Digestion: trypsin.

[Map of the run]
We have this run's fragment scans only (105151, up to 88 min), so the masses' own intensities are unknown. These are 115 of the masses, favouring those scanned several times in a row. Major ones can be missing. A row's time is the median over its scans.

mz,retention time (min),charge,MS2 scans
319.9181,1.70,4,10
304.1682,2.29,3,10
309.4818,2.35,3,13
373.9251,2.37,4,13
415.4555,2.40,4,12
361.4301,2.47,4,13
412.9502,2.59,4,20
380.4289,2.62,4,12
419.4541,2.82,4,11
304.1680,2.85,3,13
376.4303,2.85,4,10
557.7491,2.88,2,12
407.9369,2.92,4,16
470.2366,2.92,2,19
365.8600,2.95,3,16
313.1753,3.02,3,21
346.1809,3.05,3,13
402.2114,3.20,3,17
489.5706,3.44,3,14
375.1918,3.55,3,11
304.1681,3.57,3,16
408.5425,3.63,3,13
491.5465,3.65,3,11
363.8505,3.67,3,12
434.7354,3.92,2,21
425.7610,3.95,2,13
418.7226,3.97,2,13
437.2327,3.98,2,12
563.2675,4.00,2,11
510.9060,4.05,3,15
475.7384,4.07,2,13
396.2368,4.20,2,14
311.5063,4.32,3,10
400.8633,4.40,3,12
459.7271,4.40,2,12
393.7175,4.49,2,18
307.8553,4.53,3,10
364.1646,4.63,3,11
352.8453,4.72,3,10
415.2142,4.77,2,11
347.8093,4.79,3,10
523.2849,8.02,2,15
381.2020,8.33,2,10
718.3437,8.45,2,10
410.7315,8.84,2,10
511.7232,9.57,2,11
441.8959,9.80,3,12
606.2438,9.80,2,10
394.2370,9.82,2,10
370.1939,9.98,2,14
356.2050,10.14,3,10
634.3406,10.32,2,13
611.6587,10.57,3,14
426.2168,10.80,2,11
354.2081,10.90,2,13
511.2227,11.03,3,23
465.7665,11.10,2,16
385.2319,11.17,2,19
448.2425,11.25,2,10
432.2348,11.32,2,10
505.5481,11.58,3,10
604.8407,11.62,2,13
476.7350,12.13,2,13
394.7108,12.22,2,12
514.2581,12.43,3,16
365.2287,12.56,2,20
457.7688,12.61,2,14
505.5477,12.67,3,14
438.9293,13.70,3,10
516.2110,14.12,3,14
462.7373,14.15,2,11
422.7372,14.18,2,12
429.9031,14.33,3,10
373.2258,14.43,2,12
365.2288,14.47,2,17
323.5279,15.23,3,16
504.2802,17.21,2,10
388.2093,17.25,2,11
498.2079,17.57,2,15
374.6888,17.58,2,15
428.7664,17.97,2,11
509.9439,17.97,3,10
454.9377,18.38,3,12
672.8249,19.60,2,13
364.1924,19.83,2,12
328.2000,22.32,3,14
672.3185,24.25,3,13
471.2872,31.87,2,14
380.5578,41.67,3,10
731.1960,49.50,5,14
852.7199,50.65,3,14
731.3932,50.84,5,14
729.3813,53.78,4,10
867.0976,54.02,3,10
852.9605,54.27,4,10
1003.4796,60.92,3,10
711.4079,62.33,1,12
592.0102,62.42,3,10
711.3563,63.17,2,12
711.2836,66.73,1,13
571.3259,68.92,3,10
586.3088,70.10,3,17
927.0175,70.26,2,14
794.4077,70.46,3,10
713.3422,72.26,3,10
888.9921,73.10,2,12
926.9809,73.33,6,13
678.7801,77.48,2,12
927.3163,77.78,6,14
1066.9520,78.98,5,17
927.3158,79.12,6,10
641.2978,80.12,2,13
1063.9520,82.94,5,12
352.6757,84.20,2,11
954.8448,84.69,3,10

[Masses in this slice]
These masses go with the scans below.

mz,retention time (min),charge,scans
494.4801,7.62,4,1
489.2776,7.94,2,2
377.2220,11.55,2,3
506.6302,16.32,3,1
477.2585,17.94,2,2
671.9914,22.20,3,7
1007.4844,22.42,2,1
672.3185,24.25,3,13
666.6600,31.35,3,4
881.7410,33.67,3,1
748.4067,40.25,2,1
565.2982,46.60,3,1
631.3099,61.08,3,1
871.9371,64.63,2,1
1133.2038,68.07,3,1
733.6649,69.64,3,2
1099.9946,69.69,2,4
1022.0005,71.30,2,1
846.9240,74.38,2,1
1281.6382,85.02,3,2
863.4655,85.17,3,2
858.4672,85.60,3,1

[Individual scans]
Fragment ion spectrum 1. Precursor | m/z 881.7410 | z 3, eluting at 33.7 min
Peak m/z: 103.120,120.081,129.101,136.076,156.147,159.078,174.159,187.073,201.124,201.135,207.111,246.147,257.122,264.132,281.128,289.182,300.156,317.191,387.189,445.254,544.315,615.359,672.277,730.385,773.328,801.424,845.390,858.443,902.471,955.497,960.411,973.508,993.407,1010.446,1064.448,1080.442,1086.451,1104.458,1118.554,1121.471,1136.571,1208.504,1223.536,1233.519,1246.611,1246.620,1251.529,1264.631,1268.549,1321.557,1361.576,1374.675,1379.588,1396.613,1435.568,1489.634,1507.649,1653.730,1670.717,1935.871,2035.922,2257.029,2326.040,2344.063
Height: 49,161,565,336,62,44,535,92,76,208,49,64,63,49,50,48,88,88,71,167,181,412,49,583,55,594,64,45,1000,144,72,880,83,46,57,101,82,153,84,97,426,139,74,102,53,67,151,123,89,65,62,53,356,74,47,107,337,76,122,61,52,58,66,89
Peptide call: ADLSGYTHDGSFQQYATADAVQAAR
Estimated confidence: secure, 99%
Competing matches: none found
What each peak is: 317.191 = y3 +AAR; 445.254 = y4 +Q; 615.359 = y6 +AV; 730.385 = y7 +D; 801.424 = y8 +A; 902.471 = y9 +T; 973.508 = y10 +A; 1136.571 = y11 +Y; 1264.631 = y12 +Q; 2257.029 = y21; 2344.063 = y22 +S; 187.073 = b2 +AD; 300.156 = b3 +L; 387.189 = b4 +S; 960.411 = b9; 1104.458 = b11 +GS; 1251.529 = b12 +F; 1379.588 = b13 +Q; 1507.649 = b14 +Q; 1670.717 = b15 +Y; 955.497 = y10-H2O; 1118.554 = y11-H2O; 1246.620 = y12-H2O; 1374.675 = y13-H2O; 2326.040 = y22-H2O; 1086.451 = b11-H2O; 1233.519 = b12-H2O; 1361.576 = b13-H2O; 1489.634 = b14-H2O; 159.078 = a2; 1223.536 = a12; 201.124 = internal-LS; 120.081 = imm. F; 136.076 = imm. Y

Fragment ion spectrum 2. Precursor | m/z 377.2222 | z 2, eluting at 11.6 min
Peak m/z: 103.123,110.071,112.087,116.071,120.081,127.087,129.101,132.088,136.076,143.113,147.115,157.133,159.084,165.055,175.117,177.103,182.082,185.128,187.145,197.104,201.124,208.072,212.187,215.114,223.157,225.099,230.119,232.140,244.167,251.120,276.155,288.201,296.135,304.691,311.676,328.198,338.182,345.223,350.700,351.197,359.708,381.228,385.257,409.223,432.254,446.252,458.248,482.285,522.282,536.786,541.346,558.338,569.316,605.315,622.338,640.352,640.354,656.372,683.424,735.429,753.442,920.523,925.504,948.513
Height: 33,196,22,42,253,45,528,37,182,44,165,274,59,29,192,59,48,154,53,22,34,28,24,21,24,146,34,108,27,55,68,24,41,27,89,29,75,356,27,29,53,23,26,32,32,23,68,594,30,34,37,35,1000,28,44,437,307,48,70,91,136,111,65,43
Peptide call: ALHSLGR
Estimated confidence: uncertain, 60%
Competing matches: none found
What each peak is: 175.117 = y1 +R; 232.140 = y2 +G; 345.223 = y3 +L; 432.254 = y4 +S; 569.316 = y5 +H; 185.128 = b2 +AL; 409.223 = b4 +HS; 215.114 = y2-NH3; 328.198 = y3-NH3; 276.155 = y5-H2O++; 157.133 = a2; 338.182 = internal-LHS; 110.071 = imm. H; 112.087 = imm. R-NH3

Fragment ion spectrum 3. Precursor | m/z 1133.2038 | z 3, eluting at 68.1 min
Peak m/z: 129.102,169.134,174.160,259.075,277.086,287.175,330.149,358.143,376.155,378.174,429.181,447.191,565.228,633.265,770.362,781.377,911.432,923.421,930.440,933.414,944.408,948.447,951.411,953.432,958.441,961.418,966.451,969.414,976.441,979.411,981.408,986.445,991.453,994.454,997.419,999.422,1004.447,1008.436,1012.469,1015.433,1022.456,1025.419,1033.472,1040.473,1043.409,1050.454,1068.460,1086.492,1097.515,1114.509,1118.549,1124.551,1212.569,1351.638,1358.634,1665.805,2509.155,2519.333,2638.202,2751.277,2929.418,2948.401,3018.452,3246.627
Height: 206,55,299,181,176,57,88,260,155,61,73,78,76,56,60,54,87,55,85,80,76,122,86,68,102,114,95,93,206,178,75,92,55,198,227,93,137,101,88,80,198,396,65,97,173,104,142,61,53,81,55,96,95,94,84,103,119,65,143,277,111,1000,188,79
Peptide call: no confident match

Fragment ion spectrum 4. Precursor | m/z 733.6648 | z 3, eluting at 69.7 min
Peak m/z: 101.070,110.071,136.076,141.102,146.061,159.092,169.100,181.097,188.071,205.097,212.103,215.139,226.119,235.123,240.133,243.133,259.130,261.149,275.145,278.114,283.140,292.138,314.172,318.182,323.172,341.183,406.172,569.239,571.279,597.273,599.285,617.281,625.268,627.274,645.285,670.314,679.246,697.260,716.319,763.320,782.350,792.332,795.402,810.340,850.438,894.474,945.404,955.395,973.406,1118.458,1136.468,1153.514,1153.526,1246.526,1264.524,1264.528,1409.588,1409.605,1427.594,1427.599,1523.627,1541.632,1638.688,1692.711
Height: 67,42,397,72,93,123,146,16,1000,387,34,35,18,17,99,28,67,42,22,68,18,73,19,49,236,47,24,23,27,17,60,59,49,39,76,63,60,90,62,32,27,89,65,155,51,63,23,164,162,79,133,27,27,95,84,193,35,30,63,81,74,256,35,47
Peptide call: EEDWHLYYQYNPAATIW
Estimated confidence: secure, 99%
Competing matches: none found
What each peak is: 205.097 = y1 +W; 318.182 = y2 +I; 697.260 = b5; 810.340 = b6 +L; 973.406 = b7 +Y; 1136.468 = b8 +Y; 1264.528 = b9 +Q; 1427.594 = b10 +Y; 1541.632 = b11 +N; 1638.688 = b12 +P; 679.246 = b5-H2O; 792.332 = b6-H2O; 955.395 = b7-H2O; 1118.458 = b8-H2O; 1246.526 = b9-H2O; 1409.588 = b10-H2O; 1523.627 = b11-H2O; 1692.711 = b13-NH3; 782.350 = a6; 945.404 = a7; 212.103 = internal-NP; 215.139 = internal-TI; 240.133 = internal-PAA; 278.114 = internal-YN; 283.140 = internal-NPA; 341.183 = internal-PAAT; 406.172 = internal-QYN; 569.239 = internal-YQYN; 101.070 = imm. Q; 110.071 = imm. H; 136.076 = imm. Y; 159.092 = imm. W

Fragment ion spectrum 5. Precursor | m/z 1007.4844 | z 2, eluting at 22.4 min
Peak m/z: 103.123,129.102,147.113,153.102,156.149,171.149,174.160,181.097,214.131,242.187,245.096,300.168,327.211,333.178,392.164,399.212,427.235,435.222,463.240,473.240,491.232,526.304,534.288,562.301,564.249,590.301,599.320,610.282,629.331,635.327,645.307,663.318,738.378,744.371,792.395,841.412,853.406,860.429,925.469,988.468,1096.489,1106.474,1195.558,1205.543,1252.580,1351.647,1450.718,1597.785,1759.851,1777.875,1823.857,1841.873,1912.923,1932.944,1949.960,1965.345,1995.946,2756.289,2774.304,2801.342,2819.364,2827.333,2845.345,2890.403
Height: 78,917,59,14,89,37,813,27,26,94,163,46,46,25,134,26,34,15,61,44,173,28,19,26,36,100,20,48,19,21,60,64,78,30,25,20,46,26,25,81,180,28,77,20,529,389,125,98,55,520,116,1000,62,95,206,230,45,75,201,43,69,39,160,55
Peptide call: TAPM(ox)FVVGVNEDKYNGEK
Estimated confidence: secure, 99%
Competing matches: none found
What each peak is: 147.113 = y1 +K; 333.178 = y3 +GE; 610.282 = y5 +YN; 738.378 = y6 +K; 853.406 = y7 +D; 1096.489 = y9 +NE; 1195.558 = y10 +V; 1252.580 = y11 +G; 1351.647 = y12 +V; 1450.718 = y13 +V; 1597.785 = y14 +F; 1841.873 = y16 +PM(ox); 1912.923 = y17 +A; 564.249 = b5; 663.318 = b6 +V; 129.102 = y1-H2O; 1777.875 = y16-CH4SO; 1823.857 = y16-H2O; 599.320 = b6-CH4SO; 645.307 = b6-H2O; 744.371 = b7-H2O; 392.164 = internal-PM(ox)F; 491.232 = internal-PM(ox)FV; 590.301 = internal-PM(ox)FVV

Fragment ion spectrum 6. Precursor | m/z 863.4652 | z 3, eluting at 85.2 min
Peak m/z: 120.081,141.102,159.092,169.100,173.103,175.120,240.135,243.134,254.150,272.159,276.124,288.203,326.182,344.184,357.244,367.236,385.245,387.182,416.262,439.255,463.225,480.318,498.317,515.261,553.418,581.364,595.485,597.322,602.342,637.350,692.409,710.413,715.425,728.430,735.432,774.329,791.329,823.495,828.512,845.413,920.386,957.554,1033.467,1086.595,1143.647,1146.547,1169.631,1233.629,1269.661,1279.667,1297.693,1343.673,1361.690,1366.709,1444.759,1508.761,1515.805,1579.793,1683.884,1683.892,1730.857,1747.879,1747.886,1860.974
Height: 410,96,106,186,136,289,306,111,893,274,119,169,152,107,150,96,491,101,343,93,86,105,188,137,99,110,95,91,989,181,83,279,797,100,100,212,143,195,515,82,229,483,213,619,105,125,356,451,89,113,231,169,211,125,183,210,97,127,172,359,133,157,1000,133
Peptide call: ATVLIETLPAAFQM(ox)EEIIWQLR
Estimated confidence: secure, 99%
Competing matches: none found
What each peak is: 175.120 = y1 +R; 288.203 = y2 +L; 416.262 = y3 +Q; 602.342 = y4 +W; 715.425 = y5 +I; 828.512 = y6 +I; 957.554 = y7 +E; 1086.595 = y8 +E; 1233.629 = y9 +M(ox); 1361.690 = y10 +Q; 1508.761 = y11 +F; 1579.793 = y12 +A; 1747.886 = y14 +PA; 1860.974 = y15 +L; 272.159 = b3 +ATV; 385.245 = b4 +L; 1169.631 = y9-CH4SO; 1297.693 = y10-CH4SO; 1343.673 = y10-H2O; 1444.759 = y11-CH4SO; 1515.805 = y12-CH4SO; 1683.892 = y14-CH4SO; 1730.857 = y14-NH3; 254.150 = b3-H2O; 367.236 = b4-H2O; 480.318 = b5-H2O; 710.413 = b7-H2O; 823.495 = b8-H2O; 240.135 = internal-PAA; 243.134 = internal-IE; 344.184 = internal-IET; 515.261 = internal-PAAFQ; 120.081 = imm. F; 159.092 = imm. W

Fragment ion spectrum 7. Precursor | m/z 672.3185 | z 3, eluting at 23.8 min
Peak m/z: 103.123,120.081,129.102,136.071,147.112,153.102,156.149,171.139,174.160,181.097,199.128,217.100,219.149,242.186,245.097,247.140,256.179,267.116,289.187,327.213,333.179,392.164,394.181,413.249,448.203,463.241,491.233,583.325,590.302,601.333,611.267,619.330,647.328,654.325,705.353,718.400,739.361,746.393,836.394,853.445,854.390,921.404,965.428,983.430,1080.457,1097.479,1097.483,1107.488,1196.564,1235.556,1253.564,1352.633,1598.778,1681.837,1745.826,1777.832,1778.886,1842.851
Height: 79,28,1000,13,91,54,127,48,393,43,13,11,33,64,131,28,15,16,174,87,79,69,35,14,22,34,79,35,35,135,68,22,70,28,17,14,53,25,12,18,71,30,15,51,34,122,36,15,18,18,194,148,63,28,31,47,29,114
Against scan 5, the neutral mass is about 0.98 Da heavier. Recurring here: scan 5's y1 and y3. Shifted by that mass: scan 5's y5 to 611.267, y6 to 739.361, y7 to 854.390, y9 to 1097.479, y11 to 1253.564.
Peptide call: TAPM(ox)FVVGVNEDKYN(deam)GEK
Estimated confidence: favoured, 80%
Competing matches: TAP(ox)MFVVGVNEDKYN(deam)GEK - outside chance, 15%
Localization is not certain.
What each peak is for the first candidate: 147.112 = y1 +K; 333.179 = y3 +GE; 448.203 = y4 +N(deam); 611.267 = y5 +Y; 739.361 = y6 +K; 854.390 = y7 +D; 983.430 = y8 +E; 1097.479 = y9 +N; 1253.564 = y11 +GV; 1352.633 = y12 +V; 1598.778 = y14 +FV; 1745.826 = y15 +M(ox); 1842.851 = y16 +P; 129.102 = y1-H2O; 965.428 = y8-H2O; 1080.457 = y9-NH3; 1235.556 = y11-H2O; 392.164 = internal-PM(ox)F; 394.181 = internal-M(ox)FV; 491.233 = internal-PM(ox)FV; 590.302 = internal-PM(ox)FVV; 120.081 = imm. F

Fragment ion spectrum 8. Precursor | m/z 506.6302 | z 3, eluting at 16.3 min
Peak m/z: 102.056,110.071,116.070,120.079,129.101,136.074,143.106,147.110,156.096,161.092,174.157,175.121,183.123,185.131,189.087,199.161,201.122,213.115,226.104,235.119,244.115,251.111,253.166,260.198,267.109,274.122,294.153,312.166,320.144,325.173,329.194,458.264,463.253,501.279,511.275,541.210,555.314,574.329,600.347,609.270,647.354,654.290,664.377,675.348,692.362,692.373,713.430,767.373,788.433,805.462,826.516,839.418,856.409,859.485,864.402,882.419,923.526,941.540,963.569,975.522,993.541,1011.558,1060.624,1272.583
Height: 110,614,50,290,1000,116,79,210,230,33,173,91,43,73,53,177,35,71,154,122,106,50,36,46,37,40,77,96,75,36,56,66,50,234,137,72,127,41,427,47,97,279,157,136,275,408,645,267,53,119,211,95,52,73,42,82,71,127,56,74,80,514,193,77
Peptide call: KETVPHIIVATPGR
Estimated confidence: secure, 99%
Competing matches: none found
What each peak is: 175.121 = y1 +R; 329.194 = y3 +PG; 501.279 = y5 +AT; 600.347 = y6 +V; 713.430 = y7 +I; 826.516 = y8 +I; 963.569 = y9 +H; 1060.624 = y10 +P; 458.264 = b4; 555.314 = b5 +P; 692.373 = b6 +H; 805.462 = b7 +I; 312.166 = y3-NH3; 675.348 = b6-NH3; 788.433 = b7-NH3; 664.377 = a6; 102.056 = imm. E; 110.071 = imm. H

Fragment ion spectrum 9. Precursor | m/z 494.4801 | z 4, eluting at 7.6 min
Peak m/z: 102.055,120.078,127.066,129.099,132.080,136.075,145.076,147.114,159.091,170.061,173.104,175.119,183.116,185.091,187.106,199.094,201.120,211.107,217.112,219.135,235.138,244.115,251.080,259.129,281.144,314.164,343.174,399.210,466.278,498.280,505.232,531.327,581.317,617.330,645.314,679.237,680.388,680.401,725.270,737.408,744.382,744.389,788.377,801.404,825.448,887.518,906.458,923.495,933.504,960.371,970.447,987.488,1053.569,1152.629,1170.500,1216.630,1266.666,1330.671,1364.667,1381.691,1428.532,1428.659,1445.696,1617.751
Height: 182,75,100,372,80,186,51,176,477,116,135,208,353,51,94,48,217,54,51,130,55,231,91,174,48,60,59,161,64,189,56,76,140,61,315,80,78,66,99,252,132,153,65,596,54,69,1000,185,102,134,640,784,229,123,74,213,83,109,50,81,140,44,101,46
Peptide call: EVEGDDNYERPVM(ox)IHR
Estimated confidence: probable, 90%
Competing matches: none found
What each peak is: 175.119 = y1 +R; 1053.569 = y8; 1216.630 = y9 +Y; 1330.671 = y10 +N; 1445.696 = y11 +D; 1617.751 = y13 +GD; 1152.629 = y9-CH4SO; 1266.666 = y10-CH4SO; 1428.659 = y11-NH3; 211.107 = b2-H2O; 102.055 = a1; 136.075 = imm. Y

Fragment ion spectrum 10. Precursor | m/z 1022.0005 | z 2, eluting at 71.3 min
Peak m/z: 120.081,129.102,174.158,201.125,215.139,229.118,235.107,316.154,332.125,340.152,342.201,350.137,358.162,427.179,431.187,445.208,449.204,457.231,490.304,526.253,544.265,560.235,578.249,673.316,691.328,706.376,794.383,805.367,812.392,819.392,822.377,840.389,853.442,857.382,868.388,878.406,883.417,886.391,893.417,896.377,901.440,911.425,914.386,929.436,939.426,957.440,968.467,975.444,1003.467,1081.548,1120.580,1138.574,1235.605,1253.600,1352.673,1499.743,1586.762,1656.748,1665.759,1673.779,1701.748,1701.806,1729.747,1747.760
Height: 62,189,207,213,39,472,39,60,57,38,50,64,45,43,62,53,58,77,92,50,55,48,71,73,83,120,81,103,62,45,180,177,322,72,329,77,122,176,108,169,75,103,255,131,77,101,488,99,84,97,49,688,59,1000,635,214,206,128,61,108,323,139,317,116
Peptide call: VEIDSFVDGIDFSETLTR
Estimated confidence: secure, 99%
Competing matches: none found
What each peak is: 490.304 = y4; 706.376 = y6 +SE; 853.442 = y7 +F; 968.467 = y8 +D; 1081.548 = y9 +I; 1138.574 = y10 +G; 1253.600 = y11 +D; 1352.673 = y12 +V; 1499.743 = y13 +F; 1586.762 = y14 +S; 1701.806 = y15 +D; 229.118 = b2 +VE; 342.201 = b3 +I; 457.231 = b4 +D; 544.265 = b5 +S; 691.328 = b6 +F; 1120.580 = y10-H2O; 1235.605 = y11-H2O; 526.253 = b5-H2O; 673.316 = b6-H2O; 201.125 = a2; 215.139 = internal-TL; 235.107 = internal-SF; 332.125 = internal-DSF-H2O; 340.152 = internal-EID-H2O; 350.137 = internal-DSF; 358.162 = internal-EID; 449.204 = internal-DSFV; 120.081 = imm. F

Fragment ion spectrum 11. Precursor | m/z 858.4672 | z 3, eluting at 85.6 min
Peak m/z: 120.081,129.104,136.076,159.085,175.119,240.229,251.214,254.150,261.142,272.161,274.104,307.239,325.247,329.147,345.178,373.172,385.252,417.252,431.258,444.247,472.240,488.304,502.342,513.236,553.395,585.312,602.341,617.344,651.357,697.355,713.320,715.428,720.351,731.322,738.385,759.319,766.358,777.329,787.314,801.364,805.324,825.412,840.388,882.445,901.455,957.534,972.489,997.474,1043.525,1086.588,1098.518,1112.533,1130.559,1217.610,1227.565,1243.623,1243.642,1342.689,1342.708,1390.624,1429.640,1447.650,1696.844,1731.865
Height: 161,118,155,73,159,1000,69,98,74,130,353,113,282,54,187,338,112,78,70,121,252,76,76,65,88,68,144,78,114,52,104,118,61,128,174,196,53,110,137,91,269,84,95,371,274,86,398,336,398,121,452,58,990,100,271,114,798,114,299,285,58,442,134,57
Peptide call: ATVLIETLPAAFQMEEIIWQLR picked at isotope +1
Estimated confidence: probable, 85%
Competing matches: none found
What each peak is: 175.119 = y1 +R; 602.341 = y4 +WQL; 715.428 = y5 +I; 957.534 = y7 +EI; 1086.588 = y8 +E; 1217.610 = y9 +M; 1731.865 = y14; 272.161 = b3 +ATV; 385.252 = b4 +L; 585.312 = y4-NH3; 738.385 = y11-NH3++; 254.150 = b3-H2O; 120.081 = imm. F

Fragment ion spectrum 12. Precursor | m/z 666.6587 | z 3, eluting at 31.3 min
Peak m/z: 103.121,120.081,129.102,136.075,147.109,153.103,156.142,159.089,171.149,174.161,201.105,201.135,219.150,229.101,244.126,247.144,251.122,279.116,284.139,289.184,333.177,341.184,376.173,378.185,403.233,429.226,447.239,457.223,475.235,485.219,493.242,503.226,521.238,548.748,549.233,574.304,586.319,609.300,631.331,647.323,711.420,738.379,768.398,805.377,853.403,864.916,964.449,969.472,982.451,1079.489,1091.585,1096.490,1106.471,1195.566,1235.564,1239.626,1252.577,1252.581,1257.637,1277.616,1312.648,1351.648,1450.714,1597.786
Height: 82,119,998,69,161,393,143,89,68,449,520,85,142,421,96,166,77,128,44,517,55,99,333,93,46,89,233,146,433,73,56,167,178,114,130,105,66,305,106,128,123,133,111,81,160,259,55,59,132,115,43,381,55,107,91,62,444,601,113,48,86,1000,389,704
Against scan 5, the neutral mass is about 16.00 Da lighter. Shared peaks include that scan's y6, y7, y9, y10, y11, y12, y13 and y14. Moved by the same mass: scan 5's b6 to 647.323.
Peptide call: TAPMFVVGVNEDKYNGEK
Estimated confidence: secure, 99%
Competing matches: none found
What each peak is: 333.177 = y3 +GEK; 738.379 = y6 +KYN; 853.403 = y7 +D; 982.451 = y8 +E; 1096.490 = y9 +N; 548.748 = y9++; 1195.566 = y10 +V; 1252.581 = y11 +G; 1351.648 = y12 +V; 1450.714 = y13 +V; 1597.786 = y14 +F; 864.916 = y15++ +M; 609.300 = y16+++ +P; 647.323 = b6; 129.102 = y1-H2O; 1235.564 = y11-NH3; 378.185 = internal-MFV; 403.233 = internal-FVVG; 475.235 = internal-PMFV; 521.238 = internal-DKYN; 574.304 = internal-PMFVV; 631.331 = internal-PMFVVG; 120.081 = imm. F; 136.075 = imm. Y

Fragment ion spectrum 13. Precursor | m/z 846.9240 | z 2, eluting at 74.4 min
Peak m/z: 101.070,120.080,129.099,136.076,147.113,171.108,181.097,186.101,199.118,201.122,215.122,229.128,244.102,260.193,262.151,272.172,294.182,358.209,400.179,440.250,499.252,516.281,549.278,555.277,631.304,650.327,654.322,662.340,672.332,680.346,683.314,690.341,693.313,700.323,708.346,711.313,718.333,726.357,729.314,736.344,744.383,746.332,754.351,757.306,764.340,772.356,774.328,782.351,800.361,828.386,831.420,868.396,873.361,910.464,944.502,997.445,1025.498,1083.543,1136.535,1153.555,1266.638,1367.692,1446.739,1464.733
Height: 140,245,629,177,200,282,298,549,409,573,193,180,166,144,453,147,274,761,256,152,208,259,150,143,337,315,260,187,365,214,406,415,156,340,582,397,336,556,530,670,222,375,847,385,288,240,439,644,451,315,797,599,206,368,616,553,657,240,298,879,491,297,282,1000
Peptide call: EVPTIQDWTESFLK
Estimated confidence: secure, 99%
Competing matches: none found
What each peak is: 147.113 = y1 +K; 260.193 = y2 +L; 910.464 = y7; 1025.498 = y8 +D; 1153.555 = y9 +Q; 1266.638 = y10 +I; 1367.692 = y11 +T; 1464.733 = y12 +P; 1136.535 = y9-NH3; 1446.739 = y12-H2O; 201.122 = a2; 440.250 = internal-PTIQ; 555.277 = internal-PTIQD; 101.070 = imm. Q; 120.080 = imm. F

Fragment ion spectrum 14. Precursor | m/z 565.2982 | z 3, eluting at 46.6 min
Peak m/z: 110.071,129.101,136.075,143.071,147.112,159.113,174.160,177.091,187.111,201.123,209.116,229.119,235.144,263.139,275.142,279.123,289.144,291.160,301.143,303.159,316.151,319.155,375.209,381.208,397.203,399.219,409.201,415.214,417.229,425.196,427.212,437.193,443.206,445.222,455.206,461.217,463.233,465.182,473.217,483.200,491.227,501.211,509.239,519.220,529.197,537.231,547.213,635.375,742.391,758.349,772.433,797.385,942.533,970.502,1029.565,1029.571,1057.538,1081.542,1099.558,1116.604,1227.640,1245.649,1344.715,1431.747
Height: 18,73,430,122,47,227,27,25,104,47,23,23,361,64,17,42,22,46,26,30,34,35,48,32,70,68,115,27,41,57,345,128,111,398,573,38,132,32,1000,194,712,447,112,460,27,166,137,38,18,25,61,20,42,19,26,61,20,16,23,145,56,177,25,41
Peptide call: YVSVESSGLHFILDK
Estimated confidence: secure, 99%
Competing matches: none found
What each peak is: 147.112 = y1 +K; 635.375 = y5; 772.433 = y6 +H; 942.533 = y8 +GL; 1029.571 = y9 +S; 1116.604 = y10 +S; 1245.649 = y11 +E; 1344.715 = y12 +V; 1431.747 = y13 +S; 263.139 = b2 +YV; 129.101 = y1-H2O; 1227.640 = y11-H2O; 235.144 = a2; 110.071 = imm. H; 136.075 = imm. Y

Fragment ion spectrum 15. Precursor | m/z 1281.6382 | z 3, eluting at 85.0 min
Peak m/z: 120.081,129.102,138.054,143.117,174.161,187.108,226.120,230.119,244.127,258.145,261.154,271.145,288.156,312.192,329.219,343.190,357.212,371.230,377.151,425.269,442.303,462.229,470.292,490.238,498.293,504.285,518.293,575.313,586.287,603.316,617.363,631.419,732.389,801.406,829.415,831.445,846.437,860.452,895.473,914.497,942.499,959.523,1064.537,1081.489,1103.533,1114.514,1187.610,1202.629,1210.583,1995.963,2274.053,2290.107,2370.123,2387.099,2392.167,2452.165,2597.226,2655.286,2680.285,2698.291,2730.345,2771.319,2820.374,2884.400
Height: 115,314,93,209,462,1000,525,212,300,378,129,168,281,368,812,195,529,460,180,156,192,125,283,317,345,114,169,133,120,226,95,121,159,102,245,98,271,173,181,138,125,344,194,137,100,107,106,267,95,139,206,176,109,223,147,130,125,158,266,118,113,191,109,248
Peptide call: VSGILFDNIIDYTTYFGTNTEYIHGIHM(ox)LPLTPA
Estimated confidence: probable, 85%
Competing matches: none found
What each peak is: 288.156 = y3 +TPA; 498.293 = y5 +PL; 895.473 = y8 +HM(ox)L; 1202.629 = y11 +HGI; 1064.537 = y19++; 2392.167 = y21 +TY; 2771.319 = y24 +DYT; 2884.400 = y25 +I; 187.108 = b2 +VS; 244.127 = b3 +G; 357.212 = b4 +I; 470.292 = b5 +L; 617.363 = b6 +F; 732.389 = b7 +D; 846.437 = b8 +N; 959.523 = b9 +I; 1187.610 = b11 +ID; 2274.053 = y20-NH3; 2820.374 = y25-CH4SO; 226.120 = b3-H2O; 829.415 = b8-NH3; 942.499 = b9-NH3; 329.219 = a4; 442.303 = a5; 258.145 = internal-SGI; 312.192 = internal-PLT; 371.230 = internal-SGIL; 120.081 = imm. F

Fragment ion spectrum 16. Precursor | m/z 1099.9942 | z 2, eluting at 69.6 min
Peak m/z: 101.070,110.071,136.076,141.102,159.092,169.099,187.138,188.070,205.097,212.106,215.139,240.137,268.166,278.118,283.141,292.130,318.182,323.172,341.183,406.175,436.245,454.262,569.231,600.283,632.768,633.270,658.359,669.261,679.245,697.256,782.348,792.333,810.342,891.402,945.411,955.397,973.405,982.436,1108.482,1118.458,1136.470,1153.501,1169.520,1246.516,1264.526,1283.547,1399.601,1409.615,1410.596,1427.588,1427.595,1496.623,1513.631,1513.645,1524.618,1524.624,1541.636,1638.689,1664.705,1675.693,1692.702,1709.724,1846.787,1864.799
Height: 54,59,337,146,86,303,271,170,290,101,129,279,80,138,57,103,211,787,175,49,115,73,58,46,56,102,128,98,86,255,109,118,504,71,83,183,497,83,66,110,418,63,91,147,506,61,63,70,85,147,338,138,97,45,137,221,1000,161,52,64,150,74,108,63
Same neutral mass as scan 4, at another charge and at about the same time. Recurring here: scan 4's b7, b8, b9, b10, b11, b12, y1 and y2.
Peptide call: EEDWHLYYQYNPAATIW
Estimated confidence: secure, 99%
Competing matches: none found
What each peak is: 205.097 = y1 +W; 318.182 = y2 +I; 658.359 = y6; 697.256 = b5; 810.342 = b6 +L; 973.405 = b7 +Y; 1136.470 = b8 +Y; 1264.526 = b9 +Q; 632.768 = b9++; 1427.588 = b10 +Y; 1541.636 = b11 +N; 1638.689 = b12 +P; 1709.724 = b13 +A; 679.245 = b5-H2O; 792.333 = b6-H2O; 955.397 = b7-H2O; 1118.458 = b8-H2O; 1246.516 = b9-H2O; 1524.618 = b11-NH3; 1692.702 = b13-NH3; 1864.799 = b15-NH3; 669.261 = a5; 782.348 = a6; 945.411 = a7; 1108.482 = a8; 1399.601 = a10; 1513.645 = a11; 141.102 = internal-PA-CO; 169.099 = internal-PA; 215.139 = internal-TI; 283.141 = internal-NPA; 292.130 = internal-YQ; 341.183 = internal-PAAT; 406.175 = internal-QYN; 101.070 = imm. Q; 110.071 = imm. H; 136.076 = imm. Y; 159.092 = imm. W

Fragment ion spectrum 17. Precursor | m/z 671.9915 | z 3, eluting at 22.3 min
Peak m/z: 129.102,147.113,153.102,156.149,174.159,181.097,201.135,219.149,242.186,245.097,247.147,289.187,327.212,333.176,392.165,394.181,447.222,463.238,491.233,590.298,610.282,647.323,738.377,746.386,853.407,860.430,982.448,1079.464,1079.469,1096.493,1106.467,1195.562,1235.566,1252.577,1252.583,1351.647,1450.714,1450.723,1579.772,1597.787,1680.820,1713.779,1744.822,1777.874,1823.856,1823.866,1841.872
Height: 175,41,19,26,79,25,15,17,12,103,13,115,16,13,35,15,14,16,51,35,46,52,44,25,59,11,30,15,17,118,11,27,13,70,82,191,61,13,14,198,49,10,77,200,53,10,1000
Same neutral mass as scan 5, in a different charge state and at about the same time. Shared peaks include scan 5's y7, y9, y10, y11, y12, y13, y14 and y16.
Peptide call: TAPM(ox)FVVGVNEDKYNGEK
Estimated confidence: secure, 99%
Competing matches: none found
What each peak is: 147.113 = y1 +K; 333.176 = y3 +GE; 447.222 = y4 +N; 610.282 = y5 +Y; 738.377 = y6 +K; 853.407 = y7 +D; 982.448 = y8 +E; 1096.493 = y9 +N; 1195.562 = y10 +V; 1252.583 = y11 +G; 1351.647 = y12 +V; 1450.714 = y13 +V; 1597.787 = y14 +F; 1744.822 = y15 +M(ox); 1841.872 = y16 +P; 129.102 = y1-H2O; 1079.464 = y9-NH3; 1235.566 = y11-NH3; 1579.772 = y14-H2O; 1680.820 = y15-CH4SO; 1777.874 = y16-CH4SO; 1823.866 = y16-H2O; 245.097 = internal-PM(ox); 392.165 = internal-PM(ox)F; 394.181 = internal-M(ox)FV; 491.233 = internal-PM(ox)FV; 590.298 = internal-PM(ox)FVV; 647.323 = internal-PM(ox)FVVG

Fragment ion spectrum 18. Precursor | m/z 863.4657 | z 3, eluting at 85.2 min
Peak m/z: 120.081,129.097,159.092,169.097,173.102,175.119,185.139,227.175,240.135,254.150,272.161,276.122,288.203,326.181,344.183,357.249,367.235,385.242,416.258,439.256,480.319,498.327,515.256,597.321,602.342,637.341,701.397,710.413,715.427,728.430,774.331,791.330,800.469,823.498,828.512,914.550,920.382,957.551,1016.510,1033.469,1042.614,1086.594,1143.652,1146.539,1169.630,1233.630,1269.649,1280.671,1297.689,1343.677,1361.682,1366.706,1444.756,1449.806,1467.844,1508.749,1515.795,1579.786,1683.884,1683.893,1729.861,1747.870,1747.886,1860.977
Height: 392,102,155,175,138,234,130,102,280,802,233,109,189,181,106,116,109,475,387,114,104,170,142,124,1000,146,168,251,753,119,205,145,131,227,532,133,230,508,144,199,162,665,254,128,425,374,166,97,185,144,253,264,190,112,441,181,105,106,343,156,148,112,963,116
Same precursor as scan 6 and at about the same time. Recurring here: that scan's y7, y8, y9, y10, y11, y12, y14 and y15.
Peptide call: ATVLIETLPAAFQM(ox)EEIIWQLR
Estimated confidence: secure, 99%
Competing matches: none found
What each peak is: 175.119 = y1 +R; 288.203 = y2 +L; 416.258 = y3 +Q; 602.342 = y4 +W; 715.427 = y5 +I; 828.512 = y6 +I; 957.551 = y7 +E; 1086.594 = y8 +E; 1233.630 = y9 +M(ox); 1361.682 = y10 +Q; 1508.749 = y11 +F; 1579.786 = y12 +A; 1747.886 = y14 +PA; 1860.977 = y15 +L; 272.161 = b3 +ATV; 385.242 = b4 +L; 498.327 = b5 +I; 728.430 = b7 +ET; 1169.630 = y9-CH4SO; 1297.689 = y10-CH4SO; 1343.677 = y10-H2O; 1444.756 = y11-CH4SO; 1515.795 = y12-CH4SO; 1683.884 = y14-CH4SO; 1729.861 = y14-H2O; 254.150 = b3-H2O; 367.235 = b4-H2O; 480.319 = b5-H2O; 710.413 = b7-H2O; 823.498 = b8-H2O; 357.249 = a4; 169.097 = internal-PA; 227.175 = internal-LI; 240.135 = internal-PAA; 344.183 = internal-IET; 120.081 = imm. F; 159.092 = imm. W

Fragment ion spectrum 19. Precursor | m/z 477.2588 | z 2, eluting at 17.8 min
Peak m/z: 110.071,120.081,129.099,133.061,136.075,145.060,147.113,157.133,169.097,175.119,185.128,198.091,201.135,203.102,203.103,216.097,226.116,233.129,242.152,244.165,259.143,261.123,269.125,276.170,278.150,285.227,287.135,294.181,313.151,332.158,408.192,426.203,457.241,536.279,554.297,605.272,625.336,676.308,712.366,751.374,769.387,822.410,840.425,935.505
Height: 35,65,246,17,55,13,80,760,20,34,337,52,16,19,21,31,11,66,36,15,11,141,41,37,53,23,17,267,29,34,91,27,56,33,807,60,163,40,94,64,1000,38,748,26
Peptide call: LAGSAPYFK
Estimated confidence: secure, 99%
Competing matches: none found
What each peak is: 147.113 = y1 +K; 294.181 = y2 +F; 457.241 = y3 +Y; 554.297 = y4 +P; 625.336 = y5 +A; 712.366 = y6 +S; 769.387 = y7 +G; 840.425 = y8 +A; 185.128 = b2 +LA; 242.152 = b3 +G; 276.170 = y2-H2O; 751.374 = y7-H2O; 822.410 = y8-H2O; 157.133 = a2; 145.060 = internal-GS; 169.097 = internal-AP; 216.097 = internal-AGS; 233.129 = internal-PY-CO; 261.123 = internal-PY; 287.135 = internal-AGSA; 313.151 = internal-GSAP; 332.158 = internal-APY; 408.192 = internal-PYF; 120.081 = imm. F; 136.075 = imm. Y

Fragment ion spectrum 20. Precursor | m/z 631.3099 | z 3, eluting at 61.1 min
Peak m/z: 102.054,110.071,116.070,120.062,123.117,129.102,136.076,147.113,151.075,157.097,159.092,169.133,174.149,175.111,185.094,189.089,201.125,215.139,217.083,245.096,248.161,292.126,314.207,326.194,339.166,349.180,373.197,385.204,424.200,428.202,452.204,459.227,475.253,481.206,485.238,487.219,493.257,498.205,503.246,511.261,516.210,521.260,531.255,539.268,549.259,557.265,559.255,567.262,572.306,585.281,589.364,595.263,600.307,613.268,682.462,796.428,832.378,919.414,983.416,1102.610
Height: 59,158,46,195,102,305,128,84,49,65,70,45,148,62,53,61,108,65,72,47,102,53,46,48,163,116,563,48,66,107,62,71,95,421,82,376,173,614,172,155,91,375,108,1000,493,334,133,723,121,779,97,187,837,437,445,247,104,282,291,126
Peptide call: M(ox)PELIPVLSESMWDTK
Estimated confidence: uncertain, 50%
Competing matches: MP(ox)ELIPVLSESMWDTK - uncertain, 45%
Localization is not certain.
What each peak is for the first candidate: 147.113 = y1 +K; 248.161 = y2 +T; 983.416 = y8; 245.096 = b2 +M(ox)P; 487.219 = b4 +EL; 600.307 = b5 +I; 796.428 = b7 +PV; 129.102 = y1-H2O; 116.070 = y2-NH3++; 531.255 = y4-H2O; 459.227 = a4; 102.054 = imm. E; 159.092 = imm. W

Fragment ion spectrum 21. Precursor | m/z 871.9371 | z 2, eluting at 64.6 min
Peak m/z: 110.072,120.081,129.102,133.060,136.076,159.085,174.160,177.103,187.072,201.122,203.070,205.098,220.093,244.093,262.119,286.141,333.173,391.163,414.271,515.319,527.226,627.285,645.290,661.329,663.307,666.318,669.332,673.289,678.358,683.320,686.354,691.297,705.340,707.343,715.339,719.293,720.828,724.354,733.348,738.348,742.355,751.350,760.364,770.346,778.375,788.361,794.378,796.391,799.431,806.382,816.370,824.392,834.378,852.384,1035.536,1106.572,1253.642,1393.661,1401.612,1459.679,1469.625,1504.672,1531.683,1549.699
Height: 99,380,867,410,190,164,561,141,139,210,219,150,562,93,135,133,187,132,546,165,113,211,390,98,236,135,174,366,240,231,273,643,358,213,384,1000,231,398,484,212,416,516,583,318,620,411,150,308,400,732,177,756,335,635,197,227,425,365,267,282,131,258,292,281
Peptide call: GFGEVFAN(deam)IEYTPIGK
Estimated confidence: probable, 85%
Competing matches: none found
What each peak is: 414.271 = y4; 515.319 = y5 +T; 1035.536 = y9; 1106.572 = y10 +A; 1253.642 = y11 +F; 205.098 = b2 +GF; 262.119 = b3 +G; 391.163 = b4 +E; 129.102 = y1-H2O; 177.103 = a2; 120.081 = imm. F; 136.076 = imm. Y

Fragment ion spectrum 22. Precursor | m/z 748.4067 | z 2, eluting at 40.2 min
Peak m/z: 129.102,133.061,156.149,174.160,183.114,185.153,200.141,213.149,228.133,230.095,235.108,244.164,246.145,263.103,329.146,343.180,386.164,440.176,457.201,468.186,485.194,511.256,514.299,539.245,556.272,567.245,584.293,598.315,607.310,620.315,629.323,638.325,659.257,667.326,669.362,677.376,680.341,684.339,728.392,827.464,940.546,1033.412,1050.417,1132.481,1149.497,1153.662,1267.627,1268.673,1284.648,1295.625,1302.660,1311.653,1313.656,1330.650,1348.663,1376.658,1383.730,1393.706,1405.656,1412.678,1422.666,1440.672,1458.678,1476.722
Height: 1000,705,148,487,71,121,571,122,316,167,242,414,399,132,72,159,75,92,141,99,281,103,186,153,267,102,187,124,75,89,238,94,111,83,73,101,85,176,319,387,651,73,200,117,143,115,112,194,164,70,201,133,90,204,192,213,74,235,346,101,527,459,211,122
Peptide call: NLDNVLVVDGNVPK
Estimated confidence: secure, 99%
Competing matches: none found
What each peak is: 244.164 = y2 +PK; 514.299 = y5 +GNV; 629.323 = y6 +D; 728.392 = y7 +V; 827.464 = y8 +V; 940.546 = y9 +L; 1153.662 = y11 +NV; 1268.673 = y12 +D; 228.133 = b2 +NL; 457.201 = b4 +DN; 556.272 = b5 +V; 669.362 = b6 +L; 129.102 = y1-H2O; 440.176 = b4-NH3; 539.245 = b5-NH3; 200.141 = a2; 329.146 = internal-DNV; 386.164 = internal-VDGN

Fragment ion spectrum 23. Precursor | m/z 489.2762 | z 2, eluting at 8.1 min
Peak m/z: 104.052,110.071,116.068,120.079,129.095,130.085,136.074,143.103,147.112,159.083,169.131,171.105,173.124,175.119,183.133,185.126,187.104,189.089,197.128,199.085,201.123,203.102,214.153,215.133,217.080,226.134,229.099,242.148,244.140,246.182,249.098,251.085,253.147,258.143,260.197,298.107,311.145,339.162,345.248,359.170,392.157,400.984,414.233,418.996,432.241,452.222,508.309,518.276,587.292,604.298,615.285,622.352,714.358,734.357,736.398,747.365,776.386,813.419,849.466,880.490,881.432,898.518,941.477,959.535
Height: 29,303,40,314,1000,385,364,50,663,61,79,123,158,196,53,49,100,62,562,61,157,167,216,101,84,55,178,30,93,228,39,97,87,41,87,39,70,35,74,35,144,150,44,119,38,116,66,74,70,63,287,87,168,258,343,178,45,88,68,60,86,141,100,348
Peptide call: QINNYVVK
Estimated confidence: secure, 99%
Competing matches: none found
What each peak is: 147.112 = y1 +K; 246.182 = y2 +V; 345.248 = y3 +V; 508.309 = y4 +Y; 622.352 = y5 +N; 736.398 = y6 +N; 849.466 = y7 +I; 242.148 = b2 +QI; 130.085 = y1-NH3; 339.162 = b3-NH3; 452.222 = b4-H2O; 615.285 = b5-H2O; 714.358 = b6-H2O; 813.419 = b7-H2O; 214.153 = a2; 392.157 = internal-NNY; 136.074 = imm. Y

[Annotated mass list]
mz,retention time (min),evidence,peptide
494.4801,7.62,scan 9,EVEGDDNYERPVM(ox)IHR
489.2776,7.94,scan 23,QINNYVVK
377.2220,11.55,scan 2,ALHSLGR (uncertain)
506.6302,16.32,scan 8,KETVPHIIVATPGR
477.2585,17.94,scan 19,LAGSAPYFK
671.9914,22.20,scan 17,TAPM(ox)FVVGVNEDKYNGEK
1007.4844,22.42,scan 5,TAPM(ox)FVVGVNEDKYNGEK
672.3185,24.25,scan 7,TAPM(ox)FVVGVNEDKYN(deam)GEK (site uncertain)
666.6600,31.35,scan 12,TAPMFVVGVNEDKYNGEK
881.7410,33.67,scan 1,ADLSGYTHDGSFQQYATADAVQAAR
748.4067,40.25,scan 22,NLDNVLVVDGNVPK
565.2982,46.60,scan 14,YVSVESSGLHFILDK
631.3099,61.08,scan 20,M(ox)PELIPVLSESMWDTK (site uncertain)
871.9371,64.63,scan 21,GFGEVFAN(deam)IEYTPIGK
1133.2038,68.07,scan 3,unlabelled
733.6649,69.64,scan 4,EEDWHLYYQYNPAATIW
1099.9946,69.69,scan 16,EEDWHLYYQYNPAATIW
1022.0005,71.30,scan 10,VEIDSFVDGIDFSETLTR
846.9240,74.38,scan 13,EVPTIQDWTESFLK
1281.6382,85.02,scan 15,VSGILFDNIIDYTTYFGTNTEYIHGIHM(ox)LPLTPA
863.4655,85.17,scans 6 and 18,ATVLIETLPAAFQM(ox)EEIIWQLR
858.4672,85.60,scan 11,ATVLIETLPAAFQMEEIIWQLR picked at isotope +1